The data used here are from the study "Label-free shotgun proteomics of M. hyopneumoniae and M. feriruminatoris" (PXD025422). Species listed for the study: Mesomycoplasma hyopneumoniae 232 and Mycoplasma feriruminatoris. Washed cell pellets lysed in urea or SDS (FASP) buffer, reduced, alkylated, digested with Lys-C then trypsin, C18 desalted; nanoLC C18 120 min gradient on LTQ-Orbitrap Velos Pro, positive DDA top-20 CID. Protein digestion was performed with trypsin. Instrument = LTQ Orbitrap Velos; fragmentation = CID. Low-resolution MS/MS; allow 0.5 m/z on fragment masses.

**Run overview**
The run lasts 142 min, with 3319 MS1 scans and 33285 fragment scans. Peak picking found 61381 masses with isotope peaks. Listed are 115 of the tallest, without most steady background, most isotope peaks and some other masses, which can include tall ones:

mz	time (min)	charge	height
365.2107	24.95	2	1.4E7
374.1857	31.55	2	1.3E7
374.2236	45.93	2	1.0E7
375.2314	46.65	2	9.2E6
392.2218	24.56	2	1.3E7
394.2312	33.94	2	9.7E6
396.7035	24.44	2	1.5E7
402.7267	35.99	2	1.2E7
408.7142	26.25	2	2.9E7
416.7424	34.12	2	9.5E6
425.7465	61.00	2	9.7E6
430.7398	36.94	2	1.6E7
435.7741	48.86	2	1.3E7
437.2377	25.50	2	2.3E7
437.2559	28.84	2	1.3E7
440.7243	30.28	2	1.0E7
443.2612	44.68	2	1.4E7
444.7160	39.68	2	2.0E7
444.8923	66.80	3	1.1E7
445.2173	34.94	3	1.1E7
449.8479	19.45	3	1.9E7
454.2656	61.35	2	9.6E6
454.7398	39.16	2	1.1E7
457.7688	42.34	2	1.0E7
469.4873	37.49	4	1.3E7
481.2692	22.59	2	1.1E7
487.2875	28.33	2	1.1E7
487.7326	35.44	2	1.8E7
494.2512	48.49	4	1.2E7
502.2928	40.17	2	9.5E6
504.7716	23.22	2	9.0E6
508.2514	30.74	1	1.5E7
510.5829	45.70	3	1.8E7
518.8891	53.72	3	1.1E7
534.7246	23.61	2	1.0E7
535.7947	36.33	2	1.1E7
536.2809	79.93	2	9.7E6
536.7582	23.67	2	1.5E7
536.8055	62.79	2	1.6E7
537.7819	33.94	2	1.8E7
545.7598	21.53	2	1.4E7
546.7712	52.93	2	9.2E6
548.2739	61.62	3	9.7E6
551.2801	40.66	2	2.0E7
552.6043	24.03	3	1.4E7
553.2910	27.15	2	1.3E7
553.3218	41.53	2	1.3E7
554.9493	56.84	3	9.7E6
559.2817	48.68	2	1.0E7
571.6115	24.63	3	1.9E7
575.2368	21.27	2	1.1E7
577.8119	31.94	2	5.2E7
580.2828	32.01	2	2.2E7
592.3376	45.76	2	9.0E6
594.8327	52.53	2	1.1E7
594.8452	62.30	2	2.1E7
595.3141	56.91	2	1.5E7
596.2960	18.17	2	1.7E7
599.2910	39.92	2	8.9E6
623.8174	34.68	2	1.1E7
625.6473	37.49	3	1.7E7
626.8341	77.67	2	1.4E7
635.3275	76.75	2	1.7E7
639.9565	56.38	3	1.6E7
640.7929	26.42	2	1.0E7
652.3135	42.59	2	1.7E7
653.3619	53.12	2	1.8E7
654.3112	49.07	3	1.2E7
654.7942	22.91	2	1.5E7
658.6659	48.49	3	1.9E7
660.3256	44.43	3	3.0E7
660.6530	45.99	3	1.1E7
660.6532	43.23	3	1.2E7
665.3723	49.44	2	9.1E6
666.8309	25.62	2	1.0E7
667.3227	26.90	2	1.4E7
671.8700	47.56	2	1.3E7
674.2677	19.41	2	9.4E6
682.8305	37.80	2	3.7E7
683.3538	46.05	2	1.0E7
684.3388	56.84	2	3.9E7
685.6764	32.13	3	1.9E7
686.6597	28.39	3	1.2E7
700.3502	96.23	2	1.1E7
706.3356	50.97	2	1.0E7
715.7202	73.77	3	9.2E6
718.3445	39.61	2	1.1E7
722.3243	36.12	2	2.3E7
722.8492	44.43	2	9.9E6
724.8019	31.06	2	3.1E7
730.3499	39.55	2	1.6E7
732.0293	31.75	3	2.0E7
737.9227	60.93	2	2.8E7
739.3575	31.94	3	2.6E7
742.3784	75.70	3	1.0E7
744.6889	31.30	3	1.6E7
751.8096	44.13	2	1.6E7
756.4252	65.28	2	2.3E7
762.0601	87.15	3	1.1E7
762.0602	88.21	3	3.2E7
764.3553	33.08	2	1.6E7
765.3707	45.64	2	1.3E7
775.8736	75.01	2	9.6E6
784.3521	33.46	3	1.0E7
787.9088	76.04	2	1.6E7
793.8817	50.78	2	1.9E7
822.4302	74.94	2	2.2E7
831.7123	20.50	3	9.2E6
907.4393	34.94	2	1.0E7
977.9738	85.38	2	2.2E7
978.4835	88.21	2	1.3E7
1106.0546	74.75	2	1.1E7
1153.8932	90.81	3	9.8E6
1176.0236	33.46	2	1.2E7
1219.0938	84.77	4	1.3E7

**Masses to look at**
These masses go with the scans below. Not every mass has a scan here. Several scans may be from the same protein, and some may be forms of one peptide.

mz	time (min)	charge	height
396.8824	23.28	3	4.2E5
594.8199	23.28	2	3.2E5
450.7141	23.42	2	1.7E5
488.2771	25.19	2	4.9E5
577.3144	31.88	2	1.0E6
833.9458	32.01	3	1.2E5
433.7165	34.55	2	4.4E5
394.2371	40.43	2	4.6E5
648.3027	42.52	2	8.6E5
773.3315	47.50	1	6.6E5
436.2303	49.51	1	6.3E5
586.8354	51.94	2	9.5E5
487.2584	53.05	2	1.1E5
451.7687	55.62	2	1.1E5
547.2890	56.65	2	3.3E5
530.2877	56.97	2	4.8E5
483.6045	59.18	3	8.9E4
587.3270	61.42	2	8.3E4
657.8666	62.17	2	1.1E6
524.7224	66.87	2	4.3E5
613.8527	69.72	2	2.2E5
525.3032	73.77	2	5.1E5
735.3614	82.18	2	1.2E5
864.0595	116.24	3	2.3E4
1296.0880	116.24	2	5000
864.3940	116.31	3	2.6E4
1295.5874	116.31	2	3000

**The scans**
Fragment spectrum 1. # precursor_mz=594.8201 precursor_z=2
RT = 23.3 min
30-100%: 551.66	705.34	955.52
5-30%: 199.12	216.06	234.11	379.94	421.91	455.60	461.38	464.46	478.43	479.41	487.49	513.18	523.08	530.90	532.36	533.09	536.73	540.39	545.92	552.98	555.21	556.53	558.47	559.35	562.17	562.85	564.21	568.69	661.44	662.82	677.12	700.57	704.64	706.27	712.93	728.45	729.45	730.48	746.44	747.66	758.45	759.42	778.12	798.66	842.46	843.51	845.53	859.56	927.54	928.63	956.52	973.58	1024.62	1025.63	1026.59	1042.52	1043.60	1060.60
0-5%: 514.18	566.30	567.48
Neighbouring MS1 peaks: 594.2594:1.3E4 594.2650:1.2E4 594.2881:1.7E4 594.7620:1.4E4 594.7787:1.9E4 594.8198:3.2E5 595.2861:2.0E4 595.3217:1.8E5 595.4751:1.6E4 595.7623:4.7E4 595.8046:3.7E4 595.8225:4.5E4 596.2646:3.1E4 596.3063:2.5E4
First choice: SQNIRENISK
Estimated confidence: 99%
From: Transcription termination/antitermination protein NusA (nusA, Q5ZZV4, Mesomycoplasma hyopneumoniae)
Fragment assignments: 199.12 b2-NH3; 216.06 b2; 234.11 y2; 461.38 y4; 478.43 b8++ or y8-H2O++; 487.49 y8++; 551.66 y9++; 728.45 b6 or y6-H2O; 746.44 y6; 842.46 b7; 843.51 b7 M+1; 859.56 y7; 927.54 a8; 955.52 b8; 973.58 y8; 1024.62 b9-H2O; 1042.52 b9; 1043.60 b9 M+1

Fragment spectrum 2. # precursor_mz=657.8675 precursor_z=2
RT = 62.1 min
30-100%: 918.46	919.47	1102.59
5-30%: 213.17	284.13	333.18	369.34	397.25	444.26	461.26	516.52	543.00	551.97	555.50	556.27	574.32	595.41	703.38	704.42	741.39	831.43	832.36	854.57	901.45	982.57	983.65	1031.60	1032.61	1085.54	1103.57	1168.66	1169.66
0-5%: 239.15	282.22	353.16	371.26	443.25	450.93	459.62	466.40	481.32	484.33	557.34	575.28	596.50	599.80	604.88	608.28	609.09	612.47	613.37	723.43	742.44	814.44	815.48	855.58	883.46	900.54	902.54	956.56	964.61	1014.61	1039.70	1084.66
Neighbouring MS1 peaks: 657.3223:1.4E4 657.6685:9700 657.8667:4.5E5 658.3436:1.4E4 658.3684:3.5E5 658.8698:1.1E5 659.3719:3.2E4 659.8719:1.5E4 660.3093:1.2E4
First choice: VLAISQELQGEK
Estimated confidence: 99%
From: Transcription termination/antitermination protein NusA (nusA, Q5ZZV4, Mesomycoplasma hyopneumoniae)
Fragment assignments: 213.17 b2; 284.13 b3; 333.18 y3; 369.34 a4; 397.25 b4; 443.25 y4-H2O; 444.26 y4-NH3; 461.26 y4; 466.40 b5-H2O; 484.33 b5; 516.52 y9++; 543.00 y10-H2O++; 551.97 y10++; 556.27 y5-H2O; 574.32 y5; 575.28 y5 M+1; 595.41 b6-NH3; 596.50 b6-NH3 M+1; 608.28 y11++; 612.47 b6; 703.38 y6; 704.42 y6 M+1; 723.43 b7-H2O; 741.39 b7; 742.44 b7 M+1; 814.44 y7-NH3; 815.48 y7-NH3 M+1; 831.43 y7; 832.36 y7 M+1; 854.57 b8; 855.58 b8 M+1; 900.54 y8-H2O; 901.45 y8-NH3; 902.54 y8-NH3 M+1; 918.46 y8; 919.47 y8 M+1; 964.61 b9-H2O; 982.57 b9; 983.65 b9 M+1; 1014.61 y9-NH3; 1031.60 y9; 1032.61 y9 M+1; 1039.70 b10; 1084.66 y10-H2O; 1085.54 y10-NH3; 1102.59 y10; 1103.57 y10 M+1; 1168.66 b11; 1169.66 b11 M+1

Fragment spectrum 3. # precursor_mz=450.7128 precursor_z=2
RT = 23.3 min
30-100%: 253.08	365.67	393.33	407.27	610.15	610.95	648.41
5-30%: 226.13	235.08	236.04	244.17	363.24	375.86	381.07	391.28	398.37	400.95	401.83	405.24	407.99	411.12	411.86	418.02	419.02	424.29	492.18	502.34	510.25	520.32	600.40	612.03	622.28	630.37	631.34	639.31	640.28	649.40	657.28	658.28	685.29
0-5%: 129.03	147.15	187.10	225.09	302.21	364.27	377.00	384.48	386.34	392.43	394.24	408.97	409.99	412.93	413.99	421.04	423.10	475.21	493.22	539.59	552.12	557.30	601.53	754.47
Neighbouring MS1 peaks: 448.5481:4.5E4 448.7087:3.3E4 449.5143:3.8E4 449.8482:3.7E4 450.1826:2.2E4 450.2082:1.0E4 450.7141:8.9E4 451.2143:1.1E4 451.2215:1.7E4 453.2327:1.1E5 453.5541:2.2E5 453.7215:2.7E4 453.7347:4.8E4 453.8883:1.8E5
First choice: DHQEFPK
Estimated confidence: 99%
From: Transcription termination/antitermination protein NusA (nusA, Q5ZZV4, Mesomycoplasma hyopneumoniae)
Fragment assignments: 147.15 y1; 225.09 a2; 226.13 y2-H2O; 235.08 b2-H2O; 244.17 y2; 253.08 b2; 363.24 b3-H2O; 391.28 y3; 392.43 y3 M+1; 393.33 y6++; 492.18 b4-H2O; 502.34 y4-H2O; 510.25 b4; 520.32 y4; 630.37 y5-H2O; 631.34 y5-NH3; 639.31 b5-H2O; 648.41 y5; 649.40 y5 M+1; 657.28 b5; 658.28 b5 M+1; 754.47 b6

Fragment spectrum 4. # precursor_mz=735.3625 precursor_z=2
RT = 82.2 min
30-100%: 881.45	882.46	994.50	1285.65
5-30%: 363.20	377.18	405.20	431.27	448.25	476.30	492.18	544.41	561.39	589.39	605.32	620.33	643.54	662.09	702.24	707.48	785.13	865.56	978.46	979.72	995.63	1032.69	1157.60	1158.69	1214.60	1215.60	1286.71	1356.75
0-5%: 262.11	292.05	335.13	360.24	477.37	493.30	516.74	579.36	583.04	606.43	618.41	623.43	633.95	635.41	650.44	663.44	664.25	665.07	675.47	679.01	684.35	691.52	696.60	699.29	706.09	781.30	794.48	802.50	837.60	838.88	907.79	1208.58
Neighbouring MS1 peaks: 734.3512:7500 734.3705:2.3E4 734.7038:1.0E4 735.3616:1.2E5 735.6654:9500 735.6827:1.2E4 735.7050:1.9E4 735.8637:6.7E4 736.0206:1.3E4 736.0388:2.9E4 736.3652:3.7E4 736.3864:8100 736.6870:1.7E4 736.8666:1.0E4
First choice: IAAGYIFEIDDDK
Estimated confidence: 99%
From: Transcription termination/antitermination protein NusA (nusA, Q5ZZV4, Mesomycoplasma hyopneumoniae)
Fragment assignments: 262.11 y2; 360.24 y3-NH3; 377.18 y3; 448.25 a5; 476.30 b5; 477.37 b5 M+1; 492.18 y4; 493.30 y4 M+1; 561.39 a6; 579.36 y9++; 589.39 b6; 605.32 y5; 606.43 y5 M+1; 643.54 y11++; 679.01 y12++; 865.56 b8; 881.45 y7; 882.46 y7 M+1; 978.46 b9; 994.50 y8; 995.63 y8 M+1; 1157.60 y9; 1158.69 y9 M+1; 1208.58 b11; 1214.60 y10; 1215.60 y10 M+1; 1285.65 y11; 1286.71 y11 M+1; 1356.75 y12

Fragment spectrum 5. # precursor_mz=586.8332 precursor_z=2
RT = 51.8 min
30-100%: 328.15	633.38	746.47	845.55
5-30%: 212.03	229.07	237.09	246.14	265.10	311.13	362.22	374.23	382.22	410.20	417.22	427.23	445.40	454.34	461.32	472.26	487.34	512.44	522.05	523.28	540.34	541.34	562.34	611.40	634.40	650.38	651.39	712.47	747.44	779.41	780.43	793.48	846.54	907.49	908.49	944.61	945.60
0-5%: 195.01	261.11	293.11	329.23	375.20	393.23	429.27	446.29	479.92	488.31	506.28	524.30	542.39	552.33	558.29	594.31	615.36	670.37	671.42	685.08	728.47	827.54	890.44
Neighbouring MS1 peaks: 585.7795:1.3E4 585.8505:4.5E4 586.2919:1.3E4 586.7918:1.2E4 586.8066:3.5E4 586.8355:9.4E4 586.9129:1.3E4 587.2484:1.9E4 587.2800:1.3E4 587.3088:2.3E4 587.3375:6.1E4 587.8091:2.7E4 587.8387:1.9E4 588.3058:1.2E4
First choice: NNVVLATVTNK
Estimated confidence: 99%
From: Transcription termination/antitermination protein NusA (nusA, Q5ZZV4, Mesomycoplasma hyopneumoniae)
Fragment assignments: 212.03 b2-NH3; 229.07 b2; 261.11 y2; 311.13 b3-NH3; 328.15 b3; 362.22 y3; 410.20 b4-NH3; 427.23 b4; 461.32 y4; 523.28 b5-NH3; 524.30 b5-NH3 M+1; 540.34 b5; 541.34 b5 M+1; 562.34 y5; 594.31 b6-NH3; 611.40 b6; 615.36 y6-H2O; 633.38 y6; 634.40 y6 M+1; 712.47 b7; 728.47 y7-H2O; 746.47 y7; 747.44 y7 M+1; 793.48 b8-H2O; 827.54 y8-H2O; 845.55 y8; 846.54 y8 M+1; 944.61 y9; 945.60 y9 M+1

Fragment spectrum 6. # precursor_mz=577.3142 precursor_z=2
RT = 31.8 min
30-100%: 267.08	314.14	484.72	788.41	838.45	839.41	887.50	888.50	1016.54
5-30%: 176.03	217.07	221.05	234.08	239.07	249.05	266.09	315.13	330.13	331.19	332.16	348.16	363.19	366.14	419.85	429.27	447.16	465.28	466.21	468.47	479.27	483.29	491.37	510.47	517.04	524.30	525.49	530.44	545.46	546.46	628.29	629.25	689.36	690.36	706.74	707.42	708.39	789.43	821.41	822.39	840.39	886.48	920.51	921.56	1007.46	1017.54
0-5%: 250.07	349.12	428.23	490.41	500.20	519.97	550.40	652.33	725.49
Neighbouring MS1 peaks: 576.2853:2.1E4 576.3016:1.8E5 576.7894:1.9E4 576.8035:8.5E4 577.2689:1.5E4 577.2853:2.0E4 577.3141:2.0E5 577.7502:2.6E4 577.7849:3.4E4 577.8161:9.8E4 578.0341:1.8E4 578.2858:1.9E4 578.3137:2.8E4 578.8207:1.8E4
First choice: HEVVIENVSK
Estimated confidence: 99%
From: Transcription termination/antitermination protein NusA (nusA, Q5ZZV4, Mesomycoplasma hyopneumoniae)
Fragment assignments: 217.07 y2-NH3; 234.08 y2; 239.07 a2; 249.05 b2-H2O; 267.08 b2; 348.16 b3-H2O; 366.14 b3; 429.27 y4-H2O; 447.16 y4 or b4-H2O; 465.28 b4; 466.21 b4 M+1; 550.40 a5; 689.36 y6 or b6-H2O; 707.42 b6; 708.39 b6 M+1; 788.41 y7; 789.43 y7 M+1; 821.41 b7; 822.39 b7 M+1; 887.50 y8; 888.50 y8 M+1; 920.51 b8; 921.56 b8 M+1; 1007.46 b9; 1016.54 y9; 1017.54 y9 M+1

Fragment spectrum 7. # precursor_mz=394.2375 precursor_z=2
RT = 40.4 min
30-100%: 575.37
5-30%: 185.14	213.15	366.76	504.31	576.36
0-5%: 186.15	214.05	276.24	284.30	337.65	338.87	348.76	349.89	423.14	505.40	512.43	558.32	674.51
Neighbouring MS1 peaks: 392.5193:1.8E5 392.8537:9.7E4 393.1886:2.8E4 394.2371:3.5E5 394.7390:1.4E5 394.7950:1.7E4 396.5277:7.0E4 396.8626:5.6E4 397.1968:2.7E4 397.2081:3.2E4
First choice: LVADLTR
Estimated confidence: 98%
From: Transcription termination/antitermination protein NusA (nusA, Q5ZZV4, Mesomycoplasma hyopneumoniae)
Fragment assignments: 185.14 a2; 213.15 b2; 276.24 y2; 504.31 y4; 505.40 y4 M+1; 575.37 y5; 576.36 y5 M+1; 674.51 y6

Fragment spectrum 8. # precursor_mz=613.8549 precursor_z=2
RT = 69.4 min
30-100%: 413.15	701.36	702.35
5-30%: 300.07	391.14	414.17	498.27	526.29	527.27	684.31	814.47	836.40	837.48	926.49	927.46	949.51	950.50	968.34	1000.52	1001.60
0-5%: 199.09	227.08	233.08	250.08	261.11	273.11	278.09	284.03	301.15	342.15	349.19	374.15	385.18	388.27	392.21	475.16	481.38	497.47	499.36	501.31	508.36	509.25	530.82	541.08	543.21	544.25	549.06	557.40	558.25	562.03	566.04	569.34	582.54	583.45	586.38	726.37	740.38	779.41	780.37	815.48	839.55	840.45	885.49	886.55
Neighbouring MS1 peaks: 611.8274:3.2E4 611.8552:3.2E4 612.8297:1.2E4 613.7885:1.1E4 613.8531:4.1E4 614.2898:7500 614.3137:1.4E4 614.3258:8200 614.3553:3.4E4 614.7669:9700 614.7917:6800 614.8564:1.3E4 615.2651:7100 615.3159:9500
First choice: IIDAIPELQSK
Estimated confidence: 99%
From: Transcription termination/antitermination protein NusA (nusA, Q5ZZV4, Mesomycoplasma hyopneumoniae)
Fragment assignments: 199.09 a2; 227.08 b2; 342.15 b3; 385.18 a4; 413.15 b4; 414.17 b4 M+1; 475.16 y4; 498.27 a5; 526.29 b5; 527.27 b5 M+1; 557.40 y10++; 586.38 y5-H2O; 684.31 y6-NH3; 701.36 y6; 702.35 y6 M+1; 814.47 y7; 815.48 y7 M+1; 885.49 y8; 1000.52 y9; 1001.60 y9 M+1

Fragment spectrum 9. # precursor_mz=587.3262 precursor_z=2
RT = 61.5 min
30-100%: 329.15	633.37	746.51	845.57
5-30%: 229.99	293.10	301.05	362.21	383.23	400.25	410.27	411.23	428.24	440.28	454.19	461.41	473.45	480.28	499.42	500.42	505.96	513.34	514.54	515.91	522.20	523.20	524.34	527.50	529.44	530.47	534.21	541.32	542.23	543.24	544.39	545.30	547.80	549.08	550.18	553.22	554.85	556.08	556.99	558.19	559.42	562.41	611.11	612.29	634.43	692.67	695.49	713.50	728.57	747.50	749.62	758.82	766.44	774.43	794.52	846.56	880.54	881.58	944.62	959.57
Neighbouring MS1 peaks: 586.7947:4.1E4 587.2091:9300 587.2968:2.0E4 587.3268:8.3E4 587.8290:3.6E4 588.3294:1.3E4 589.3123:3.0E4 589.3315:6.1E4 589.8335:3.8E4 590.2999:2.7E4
Relative to scan 5, this peptide measures about 0.99 Da heavier. The peaks in common include that scan's y3, y4, y5, y6, y7, y8 and y9.
First choice: N[+0.9840]NVVLATVTNK
Estimated confidence: 55%
Close rivals: NN[+0.9840]VVLATVTNK (confidence 45%)
From: Transcription termination/antitermination protein NusA (nusA, Q5ZZV4, Mesomycoplasma hyopneumoniae)
Fragment assignments (top candidate): 229.99 b2; 329.15 b3; 362.21 y3; 400.25 a4; 410.27 b4-H2O; 411.23 b4-NH3; 428.24 b4; 461.41 y4; 513.34 a5; 524.34 b5-NH3; 541.32 b5; 542.23 b5 M+1; 562.41 y5; 612.29 b6; 633.37 y6; 634.43 y6 M+1; 695.49 b7-H2O; 713.50 b7; 728.57 y7-H2O; 746.51 y7; 747.50 y7 M+1; 794.52 b8-H2O; 845.57 y8; 846.56 y8 M+1; 944.62 y9

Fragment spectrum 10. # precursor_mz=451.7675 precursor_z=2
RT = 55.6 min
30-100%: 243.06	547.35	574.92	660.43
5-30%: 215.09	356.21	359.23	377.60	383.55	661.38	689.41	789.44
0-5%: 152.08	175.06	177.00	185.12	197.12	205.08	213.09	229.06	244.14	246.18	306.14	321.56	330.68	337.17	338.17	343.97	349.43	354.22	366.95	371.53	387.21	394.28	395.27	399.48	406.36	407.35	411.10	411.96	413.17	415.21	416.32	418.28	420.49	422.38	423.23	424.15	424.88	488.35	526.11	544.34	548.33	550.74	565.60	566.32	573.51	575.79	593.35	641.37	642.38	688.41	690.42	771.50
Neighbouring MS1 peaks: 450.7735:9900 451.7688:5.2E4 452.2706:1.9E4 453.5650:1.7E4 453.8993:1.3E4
First choice: LEITSIAR
Estimated confidence: 99%
From: Transcription termination/antitermination protein NusA (nusA, Q5ZZV4, Mesomycoplasma hyopneumoniae)
Fragment assignments: 215.09 a2; 243.06 b2; 246.18 y2; 330.68 y6++; 356.21 b3; 359.23 y3; 547.35 y5; 548.33 y5 M+1; 642.38 y6-H2O; 660.43 y6; 661.38 y6 M+1; 771.50 y7-H2O; 789.44 y7

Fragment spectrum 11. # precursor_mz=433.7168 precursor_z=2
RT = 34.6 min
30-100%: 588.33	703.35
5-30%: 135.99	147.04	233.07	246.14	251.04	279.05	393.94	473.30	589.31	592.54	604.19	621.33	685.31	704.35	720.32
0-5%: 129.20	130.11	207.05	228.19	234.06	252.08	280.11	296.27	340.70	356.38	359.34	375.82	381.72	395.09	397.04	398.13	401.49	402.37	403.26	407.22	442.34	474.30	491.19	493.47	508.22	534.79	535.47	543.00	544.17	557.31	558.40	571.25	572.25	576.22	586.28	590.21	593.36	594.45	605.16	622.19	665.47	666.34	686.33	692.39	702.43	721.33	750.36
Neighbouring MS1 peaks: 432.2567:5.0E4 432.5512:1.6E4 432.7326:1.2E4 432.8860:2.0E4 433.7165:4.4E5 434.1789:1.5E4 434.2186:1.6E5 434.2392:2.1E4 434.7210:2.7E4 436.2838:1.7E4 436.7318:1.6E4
First choice: YDDNIVK
Estimated confidence: 99%
From: Transcription termination/antitermination protein NusA (nusA, Q5ZZV4, Mesomycoplasma hyopneumoniae)
Fragment assignments: 130.11 y1-NH3; 147.04 y1; 246.14 y2; 251.04 a2; 279.05 b2; 359.34 y3; 393.94 b3; 395.09 b3 M+1; 473.30 y4; 474.30 y4 M+1; 491.19 b4-NH3; 508.22 b4; 571.25 y5-NH3; 588.33 y5; 589.31 y5 M+1; 604.19 b5-NH3; 605.16 b5-NH3 M+1; 621.33 b5; 622.19 b5 M+1; 685.31 y6-H2O; 703.35 y6; 704.35 y6 M+1; 720.32 b6; 721.33 b6 M+1

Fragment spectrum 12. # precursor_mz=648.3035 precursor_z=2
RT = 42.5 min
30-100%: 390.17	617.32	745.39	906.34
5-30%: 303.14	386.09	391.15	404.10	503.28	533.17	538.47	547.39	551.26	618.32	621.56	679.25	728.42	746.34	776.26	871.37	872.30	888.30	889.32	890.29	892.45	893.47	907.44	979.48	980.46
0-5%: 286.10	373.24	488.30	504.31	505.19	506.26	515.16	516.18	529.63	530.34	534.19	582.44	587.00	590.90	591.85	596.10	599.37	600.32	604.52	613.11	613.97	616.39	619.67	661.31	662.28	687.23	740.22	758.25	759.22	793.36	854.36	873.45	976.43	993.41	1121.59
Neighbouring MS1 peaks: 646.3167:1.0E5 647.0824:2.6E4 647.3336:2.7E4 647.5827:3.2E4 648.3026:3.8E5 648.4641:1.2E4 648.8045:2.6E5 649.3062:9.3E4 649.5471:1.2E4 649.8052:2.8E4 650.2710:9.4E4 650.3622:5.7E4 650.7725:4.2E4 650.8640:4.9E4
First choice: DSNSFQNISQR
Estimated confidence: 99%
From: Transcription termination/antitermination protein NusA (nusA, Q5ZZV4, Mesomycoplasma hyopneumoniae)
Fragment assignments: 286.10 y2-NH3; 303.14 y2; 386.09 b4-H2O; 390.17 y3; 391.15 y3 M+1; 404.10 b4; 503.28 y4; 504.31 y4 M+1; 533.17 b5-H2O; 538.47 y9-H2O++; 547.39 y9++; 551.26 b5; 599.37 y5-H2O; 617.32 y5; 618.32 y5 M+1; 661.31 b6-H2O; 679.25 b6; 728.42 y6-NH3; 745.39 y6; 746.34 y6 M+1; 776.26 b7-NH3; 793.36 b7; 888.30 b8-H2O; 889.32 b8-NH3; 890.29 b8-NH3 M+1; 892.45 y7; 893.47 y7 M+1; 906.34 b8; 907.44 b8 M+1; 976.43 b9-NH3; 979.48 y8; 980.46 y8 M+1; 993.41 b9; 1121.59 b10

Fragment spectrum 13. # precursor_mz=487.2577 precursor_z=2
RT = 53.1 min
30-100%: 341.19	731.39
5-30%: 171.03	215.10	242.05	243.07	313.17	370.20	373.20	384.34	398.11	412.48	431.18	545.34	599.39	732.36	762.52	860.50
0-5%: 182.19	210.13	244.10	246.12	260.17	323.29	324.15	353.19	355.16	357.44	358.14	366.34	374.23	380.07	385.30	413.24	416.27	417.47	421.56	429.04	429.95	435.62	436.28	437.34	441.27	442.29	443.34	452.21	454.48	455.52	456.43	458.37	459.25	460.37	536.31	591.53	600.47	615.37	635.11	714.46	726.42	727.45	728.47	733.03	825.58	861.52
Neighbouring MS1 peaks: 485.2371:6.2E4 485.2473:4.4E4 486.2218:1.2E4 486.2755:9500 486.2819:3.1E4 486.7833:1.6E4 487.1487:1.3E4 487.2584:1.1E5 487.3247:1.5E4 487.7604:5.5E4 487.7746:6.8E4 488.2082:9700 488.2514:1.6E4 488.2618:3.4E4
First choice: IEWNGNIK
Estimated confidence: 99%
From: Transcription termination/antitermination protein NusA (nusA, Q5ZZV4, Mesomycoplasma hyopneumoniae)
Fragment assignments: 215.10 a2; 242.05 y2-H2O; 260.17 y2; 545.34 y5; 731.39 y6; 732.36 y6 M+1; 860.50 y7; 861.52 y7 M+1

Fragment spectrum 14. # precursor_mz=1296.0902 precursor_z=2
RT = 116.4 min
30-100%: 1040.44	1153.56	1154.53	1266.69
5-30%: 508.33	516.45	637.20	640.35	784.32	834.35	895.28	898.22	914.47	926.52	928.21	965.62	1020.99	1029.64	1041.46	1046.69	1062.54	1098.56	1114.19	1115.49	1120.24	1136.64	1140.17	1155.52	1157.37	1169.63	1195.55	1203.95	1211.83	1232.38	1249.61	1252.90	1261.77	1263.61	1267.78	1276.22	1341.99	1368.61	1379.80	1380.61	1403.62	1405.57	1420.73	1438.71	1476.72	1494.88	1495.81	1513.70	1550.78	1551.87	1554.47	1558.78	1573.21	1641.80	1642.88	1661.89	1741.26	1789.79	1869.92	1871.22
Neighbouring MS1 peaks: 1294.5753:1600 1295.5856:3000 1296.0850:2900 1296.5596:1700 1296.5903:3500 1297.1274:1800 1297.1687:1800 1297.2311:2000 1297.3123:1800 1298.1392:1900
First choice: NSYGQGNNNFDLILQQFESDMR isolated at M+1
Estimated confidence: 85%
From: Transcription termination/antitermination protein NusA (nusA, Q5ZZV4, Mesomycoplasma hyopneumoniae)
Fragment assignments: 508.33 y4; 637.20 y5; 784.32 y6; 895.28 y7-NH3; 1020.99 y17++; 1040.44 y8; 1041.46 y8 M+1; 1136.64 y9-NH3; 1153.56 y9; 1154.53 y9 M+1; 1249.61 y10-NH3; 1266.69 y10; 1267.78 y10 M+1; 1379.80 y11; 1380.61 y11 M+1; 1420.73 b13-NH3; 1476.72 y12-H2O; 1494.88 y12; 1495.81 y12 M+1; 1550.78 b14; 1641.80 y13; 1642.88 y13 M+1; 1661.89 b15-NH3; 1789.79 b16-NH3; 1869.92 y15

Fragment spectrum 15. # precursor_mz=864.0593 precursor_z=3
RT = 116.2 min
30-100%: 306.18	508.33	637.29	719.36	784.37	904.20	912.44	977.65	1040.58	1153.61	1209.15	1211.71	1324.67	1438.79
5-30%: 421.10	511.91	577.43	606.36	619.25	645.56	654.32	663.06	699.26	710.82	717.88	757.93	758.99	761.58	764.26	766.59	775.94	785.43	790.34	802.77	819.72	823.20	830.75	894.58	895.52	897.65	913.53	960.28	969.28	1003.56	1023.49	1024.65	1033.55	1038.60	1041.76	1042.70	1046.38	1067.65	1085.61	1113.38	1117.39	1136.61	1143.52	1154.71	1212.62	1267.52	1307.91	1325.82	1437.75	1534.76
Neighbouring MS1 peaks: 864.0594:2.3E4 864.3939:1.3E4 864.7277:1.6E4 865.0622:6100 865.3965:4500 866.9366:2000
First choice: NSYGQGNNNFDLILQQFESDMR
Estimated confidence: 99%
From: Transcription termination/antitermination protein NusA (nusA, Q5ZZV4, Mesomycoplasma hyopneumoniae)
Fragment assignments: 306.18 y2; 508.33 y4; 577.43 y9++; 606.36 b11++; 637.29 y5; 663.06 b12++; 719.36 b13++; 775.94 b14++; 784.37 y6; 785.43 y6 M+1; 904.20 b16++; 912.44 y7; 913.53 y7 M+1; 977.65 b17++; 1023.49 y8-NH3; 1040.58 y8; 1041.76 y8 M+1; 1136.61 y9-NH3; 1153.61 y9; 1154.71 y9 M+1; 1324.67 b12; 1325.82 b12 M+1; 1437.75 b13

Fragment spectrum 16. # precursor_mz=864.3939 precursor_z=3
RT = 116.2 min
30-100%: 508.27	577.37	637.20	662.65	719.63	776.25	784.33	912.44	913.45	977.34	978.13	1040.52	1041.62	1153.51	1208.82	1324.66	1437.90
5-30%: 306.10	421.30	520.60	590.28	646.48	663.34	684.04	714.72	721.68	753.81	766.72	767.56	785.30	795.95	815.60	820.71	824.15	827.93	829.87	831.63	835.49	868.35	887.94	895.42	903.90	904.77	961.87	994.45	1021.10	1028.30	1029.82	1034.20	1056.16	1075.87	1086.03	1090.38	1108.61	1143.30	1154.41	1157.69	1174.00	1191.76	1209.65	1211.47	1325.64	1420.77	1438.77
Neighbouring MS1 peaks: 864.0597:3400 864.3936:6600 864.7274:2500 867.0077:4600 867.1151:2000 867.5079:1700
First choice: NSYGQGNNNFDLILQQFESDMR isolated at M+1
Estimated confidence: 98%
From: Transcription termination/antitermination protein NusA (nusA, Q5ZZV4, Mesomycoplasma hyopneumoniae)
Fragment assignments: 306.10 y2; 421.30 y3; 508.27 y4; 577.37 y9++; 590.28 b6-NH3; 637.20 y5; 662.65 b12++; 719.63 b13++; 776.25 b14++; 784.33 y6; 785.30 y6 M+1; 835.49 b8; 903.90 b16++; 912.44 y7; 913.45 y7 M+1; 977.34 b17++; 1021.10 y17++; 1040.52 y8; 1041.62 y8 M+1; 1143.30 b20++; 1153.51 y9; 1154.41 y9 M+1; 1208.82 b21++; 1211.47 b11; 1324.66 b12; 1325.64 b12 M+1; 1437.90 b13; 1438.77 b13 M+1

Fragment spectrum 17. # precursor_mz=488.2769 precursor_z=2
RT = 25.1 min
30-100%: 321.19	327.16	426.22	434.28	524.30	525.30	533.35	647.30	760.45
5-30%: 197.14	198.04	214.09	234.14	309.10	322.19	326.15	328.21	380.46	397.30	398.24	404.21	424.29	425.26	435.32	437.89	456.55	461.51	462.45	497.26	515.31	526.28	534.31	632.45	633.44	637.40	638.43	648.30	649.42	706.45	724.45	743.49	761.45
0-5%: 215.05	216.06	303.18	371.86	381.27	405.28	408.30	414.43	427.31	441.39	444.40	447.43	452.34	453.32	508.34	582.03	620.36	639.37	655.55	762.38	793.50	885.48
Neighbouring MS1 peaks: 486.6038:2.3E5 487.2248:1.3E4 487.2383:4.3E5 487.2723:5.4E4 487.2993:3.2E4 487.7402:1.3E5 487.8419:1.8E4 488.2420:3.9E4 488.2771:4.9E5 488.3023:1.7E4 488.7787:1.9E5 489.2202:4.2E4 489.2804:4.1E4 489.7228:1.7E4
First choice: QSQVVISSK
Estimated confidence: 99%
From: Transcription termination/antitermination protein NusA (nusA, Q5ZZV4, Mesomycoplasma hyopneumoniae)
Fragment assignments: 198.04 b2-H2O; 234.14 y2; 303.18 y3-H2O; 321.19 y3; 326.15 b3-H2O; 327.16 b3-NH3; 424.29 y8++; 425.26 b4-H2O; 426.22 b4-NH3; 427.31 b4-NH3 M+1; 434.28 y4; 435.32 y4 M+1; 515.31 y5-H2O; 524.30 b5-H2O; 525.30 b5-NH3; 526.28 b5-NH3 M+1; 533.35 y5; 534.31 y5 M+1; 632.45 y6; 633.44 y6 M+1; 637.40 b6-H2O; 724.45 b7-H2O; 743.49 y7-NH3; 760.45 y7; 761.45 y7 M+1

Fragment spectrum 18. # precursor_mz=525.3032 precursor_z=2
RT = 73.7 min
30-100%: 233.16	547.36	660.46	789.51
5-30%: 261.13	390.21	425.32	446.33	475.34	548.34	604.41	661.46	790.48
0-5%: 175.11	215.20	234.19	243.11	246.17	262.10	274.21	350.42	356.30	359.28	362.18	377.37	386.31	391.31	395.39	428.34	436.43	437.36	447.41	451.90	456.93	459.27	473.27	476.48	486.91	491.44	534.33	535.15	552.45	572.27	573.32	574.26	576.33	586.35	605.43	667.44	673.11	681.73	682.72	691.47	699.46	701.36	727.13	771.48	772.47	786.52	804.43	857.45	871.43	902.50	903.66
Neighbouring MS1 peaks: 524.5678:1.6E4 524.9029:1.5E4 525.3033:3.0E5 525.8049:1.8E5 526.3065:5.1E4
Relative to scan 10, the neutral mass is about 147.07 Da heavier. Recurring here: scan 10's y2, y3, y5, y6 and y7. Shifted by that mass: that scan's b2 to 390.21 (b3 here).
First choice: FLEITSIAR
Estimated confidence: 99%
From: Transcription termination/antitermination protein NusA (nusA, Q5ZZV4, Mesomycoplasma hyopneumoniae)
Fragment assignments: 233.16 a2; 243.11 b2-H2O; 246.17 y2; 261.13 b2; 359.28 y3; 362.18 a3; 390.21 b3; 391.31 b3 M+1; 446.33 y4; 447.41 y4 M+1; 451.90 y8++; 475.34 a4; 547.36 y5; 548.34 y5 M+1; 586.35 b5-H2O; 604.41 b5; 605.43 b5 M+1; 660.46 y6; 661.46 y6 M+1; 771.48 y7-H2O; 786.52 b7-H2O; 789.51 y7; 790.48 y7 M+1; 902.50 y8; 903.66 y8 M+1

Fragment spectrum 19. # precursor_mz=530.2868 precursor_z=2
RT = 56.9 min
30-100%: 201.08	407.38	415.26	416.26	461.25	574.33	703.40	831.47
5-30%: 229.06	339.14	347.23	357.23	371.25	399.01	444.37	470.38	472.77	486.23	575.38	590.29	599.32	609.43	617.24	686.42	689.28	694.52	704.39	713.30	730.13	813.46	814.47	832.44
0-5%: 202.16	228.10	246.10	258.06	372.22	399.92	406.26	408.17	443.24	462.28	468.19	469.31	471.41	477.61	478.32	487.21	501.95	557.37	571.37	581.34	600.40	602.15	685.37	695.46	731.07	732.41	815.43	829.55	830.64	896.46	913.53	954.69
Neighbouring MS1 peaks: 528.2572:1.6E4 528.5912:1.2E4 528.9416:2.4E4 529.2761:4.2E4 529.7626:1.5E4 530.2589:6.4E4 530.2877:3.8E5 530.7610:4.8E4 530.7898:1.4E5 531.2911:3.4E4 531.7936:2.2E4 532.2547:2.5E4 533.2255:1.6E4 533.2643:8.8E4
First choice: DIQELNSLK
Estimated confidence: 99%
From: Transcription termination/antitermination protein NusA (nusA, Q5ZZV4, Mesomycoplasma hyopneumoniae)
Fragment assignments: 201.08 a2; 229.06 b2; 339.14 b3-H2O; 347.23 y3; 357.23 b3; 407.38 y7-H2O++; 443.24 y4-H2O; 461.25 y4; 462.28 y4 M+1; 468.19 b4-H2O; 472.77 y8++; 486.23 b4; 487.21 b4 M+1; 557.37 y5-NH3; 574.33 y5; 575.38 y5 M+1; 581.34 b5-H2O; 599.32 b5; 600.40 b5 M+1; 686.42 y6-NH3; 703.40 y6; 704.39 y6 M+1; 713.30 b6; 813.46 y7-H2O; 814.47 y7-NH3; 815.43 y7-NH3 M+1; 831.47 y7; 832.44 y7 M+1; 896.46 b8-NH3; 913.53 b8

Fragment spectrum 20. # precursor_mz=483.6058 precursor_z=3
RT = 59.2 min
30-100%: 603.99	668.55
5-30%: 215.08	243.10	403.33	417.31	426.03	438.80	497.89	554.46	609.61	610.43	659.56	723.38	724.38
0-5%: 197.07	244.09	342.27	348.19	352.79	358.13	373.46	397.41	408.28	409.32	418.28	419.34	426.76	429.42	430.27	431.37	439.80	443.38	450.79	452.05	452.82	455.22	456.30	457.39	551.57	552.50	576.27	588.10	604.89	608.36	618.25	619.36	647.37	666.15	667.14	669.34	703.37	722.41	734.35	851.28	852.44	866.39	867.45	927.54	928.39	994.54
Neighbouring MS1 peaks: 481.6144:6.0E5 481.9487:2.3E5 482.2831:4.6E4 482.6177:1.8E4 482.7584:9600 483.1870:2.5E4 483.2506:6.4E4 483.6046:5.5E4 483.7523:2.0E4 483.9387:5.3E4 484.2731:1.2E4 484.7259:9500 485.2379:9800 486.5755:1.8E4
First choice: IEVIKYDDNIVK
Estimated confidence: 99%
From: Transcription termination/antitermination protein NusA (nusA, Q5ZZV4, Mesomycoplasma hyopneumoniae)
Fragment assignments: 215.08 a2; 243.10 b2; 497.89 y8++; 554.46 y9++; 603.99 y10++; 668.55 y11++; 866.39 y7; 867.45 y7 M+1

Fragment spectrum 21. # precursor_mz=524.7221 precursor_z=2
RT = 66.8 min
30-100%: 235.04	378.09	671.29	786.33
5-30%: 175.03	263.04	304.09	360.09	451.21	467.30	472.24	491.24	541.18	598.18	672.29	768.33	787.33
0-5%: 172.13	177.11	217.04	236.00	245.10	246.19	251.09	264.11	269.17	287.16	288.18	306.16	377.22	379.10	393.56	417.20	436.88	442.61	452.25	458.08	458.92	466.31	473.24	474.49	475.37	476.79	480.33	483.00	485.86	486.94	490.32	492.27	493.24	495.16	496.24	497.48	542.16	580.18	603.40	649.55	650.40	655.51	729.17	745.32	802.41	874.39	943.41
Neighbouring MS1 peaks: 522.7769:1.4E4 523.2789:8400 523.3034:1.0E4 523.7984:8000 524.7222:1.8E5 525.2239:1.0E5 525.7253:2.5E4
First choice: DFDYGFER
Estimated confidence: 99%
From: Transcription termination/antitermination protein NusA (nusA, Q5ZZV4, Mesomycoplasma hyopneumoniae)
Fragment assignments: 175.03 y1; 235.04 a2; 245.10 b2-H2O; 263.04 b2; 287.16 y2-NH3; 304.09 y2; 360.09 b3-H2O; 378.09 b3; 379.10 b3 M+1; 451.21 y3; 452.25 y3 M+1; 467.30 y7++; 490.32 y4-H2O; 491.24 y4-NH3; 492.27 y4-NH3 M+1; 541.18 b4; 542.16 b4 M+1; 598.18 b5; 671.29 y5; 672.29 y5 M+1; 745.32 b6; 768.33 y6-H2O; 786.33 y6; 787.33 y6 M+1; 874.39 b7

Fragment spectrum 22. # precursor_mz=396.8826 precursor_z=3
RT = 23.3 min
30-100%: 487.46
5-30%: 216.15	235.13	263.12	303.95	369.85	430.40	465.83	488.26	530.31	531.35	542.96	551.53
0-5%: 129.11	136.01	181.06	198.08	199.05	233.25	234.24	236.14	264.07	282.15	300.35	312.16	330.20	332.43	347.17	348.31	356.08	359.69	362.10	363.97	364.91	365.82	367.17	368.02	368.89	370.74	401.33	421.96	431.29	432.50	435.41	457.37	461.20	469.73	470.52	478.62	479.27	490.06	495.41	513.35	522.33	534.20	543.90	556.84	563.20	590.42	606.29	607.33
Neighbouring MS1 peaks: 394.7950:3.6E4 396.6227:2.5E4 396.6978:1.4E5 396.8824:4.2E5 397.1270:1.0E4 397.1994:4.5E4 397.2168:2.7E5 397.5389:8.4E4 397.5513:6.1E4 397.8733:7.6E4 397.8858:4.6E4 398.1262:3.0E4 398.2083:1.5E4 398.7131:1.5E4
First choice: SQNIRENISK
Estimated confidence: 90%
From: Transcription termination/antitermination protein NusA (nusA, Q5ZZV4, Mesomycoplasma hyopneumoniae)
Fragment assignments: 430.40 y7++; 487.46 y8++; 551.53 y9++

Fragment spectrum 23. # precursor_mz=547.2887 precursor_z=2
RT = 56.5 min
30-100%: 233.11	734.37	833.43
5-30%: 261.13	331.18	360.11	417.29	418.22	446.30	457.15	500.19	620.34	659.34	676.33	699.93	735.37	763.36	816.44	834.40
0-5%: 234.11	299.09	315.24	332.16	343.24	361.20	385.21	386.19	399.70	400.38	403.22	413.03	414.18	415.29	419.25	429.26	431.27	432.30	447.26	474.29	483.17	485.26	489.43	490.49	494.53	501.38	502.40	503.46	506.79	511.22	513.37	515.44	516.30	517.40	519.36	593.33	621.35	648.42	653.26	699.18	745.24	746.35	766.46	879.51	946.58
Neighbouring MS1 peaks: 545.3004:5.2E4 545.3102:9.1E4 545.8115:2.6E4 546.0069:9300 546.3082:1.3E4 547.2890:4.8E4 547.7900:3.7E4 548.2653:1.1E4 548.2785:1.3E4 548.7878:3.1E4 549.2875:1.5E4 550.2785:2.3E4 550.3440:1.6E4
First choice: FIVNAMSPSK
Estimated confidence: 99%
From: Transcription termination/antitermination protein NusA (nusA, Q5ZZV4, Mesomycoplasma hyopneumoniae)
Fragment assignments: 233.11 a2; 234.11 y2; 261.13 b2; 331.18 y3; 418.22 y4; 419.25 y4 M+1; 446.30 a4; 457.15 b4-NH3; 474.29 b4; 620.34 y6; 621.35 y6 M+1; 659.34 b6-NH3; 676.33 b6; 734.37 y7; 735.37 y7 M+1; 746.35 b7-NH3; 763.36 b7; 833.43 y8; 834.40 y8 M+1; 946.58 y9

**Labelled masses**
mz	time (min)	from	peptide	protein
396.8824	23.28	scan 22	SQNIRENISK	nusA
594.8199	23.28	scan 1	SQNIRENISK	nusA
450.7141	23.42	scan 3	DHQEFPK	nusA
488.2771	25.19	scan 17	QSQVVISSK	nusA
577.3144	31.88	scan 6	HEVVIENVSK	nusA
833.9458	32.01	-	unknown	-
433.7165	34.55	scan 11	YDDNIVK	nusA
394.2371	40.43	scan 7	LVADLTR	nusA
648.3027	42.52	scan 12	DSNSFQNISQR	nusA
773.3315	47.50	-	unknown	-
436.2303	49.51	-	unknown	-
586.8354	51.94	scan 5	NNVVLATVTNK	nusA
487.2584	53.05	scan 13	IEWNGNIK	nusA
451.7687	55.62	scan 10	LEITSIAR	nusA
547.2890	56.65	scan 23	FIVNAMSPSK	nusA
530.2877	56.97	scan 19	DIQELNSLK	nusA
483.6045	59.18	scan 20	IEVIKYDDNIVK	nusA
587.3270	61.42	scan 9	N[+0.9840]NVVLATVTNK (site uncertain)	nusA
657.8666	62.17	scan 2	VLAISQELQGEK	nusA
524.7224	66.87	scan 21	DFDYGFER	nusA
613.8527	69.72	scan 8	IIDAIPELQSK	nusA
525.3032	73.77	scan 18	FLEITSIAR	nusA
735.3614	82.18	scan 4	IAAGYIFEIDDDK	nusA
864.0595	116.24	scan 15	NSYGQGNNNFDLILQQFESDMR	nusA
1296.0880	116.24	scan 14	NSYGQGNNNFDLILQQFESDMR isolated at M+1	nusA
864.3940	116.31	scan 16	NSYGQGNNNFDLILQQFESDMR isolated at M+1	nusA
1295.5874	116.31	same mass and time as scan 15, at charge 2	NSYGQGNNNFDLILQQFESDMR	nusA

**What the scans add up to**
- Scans 1, 2, 3, 4, 5, 6, 7, 8, 9, 10, 11, 12, 13, 14, 15, 16, 17, 18, 19, 20, 21, 22 and 23: 19 peptides of Transcription termination/antitermination protein NusA (nusA, Q5ZZV4, Mesomycoplasma hyopneumoniae). These scans cover residues 162-185, 206-215, 219-227, 236-255, 290-323, 361-367, 386-402, 419-440, 463-469, 487-504 and 507-517 of its 614 residues.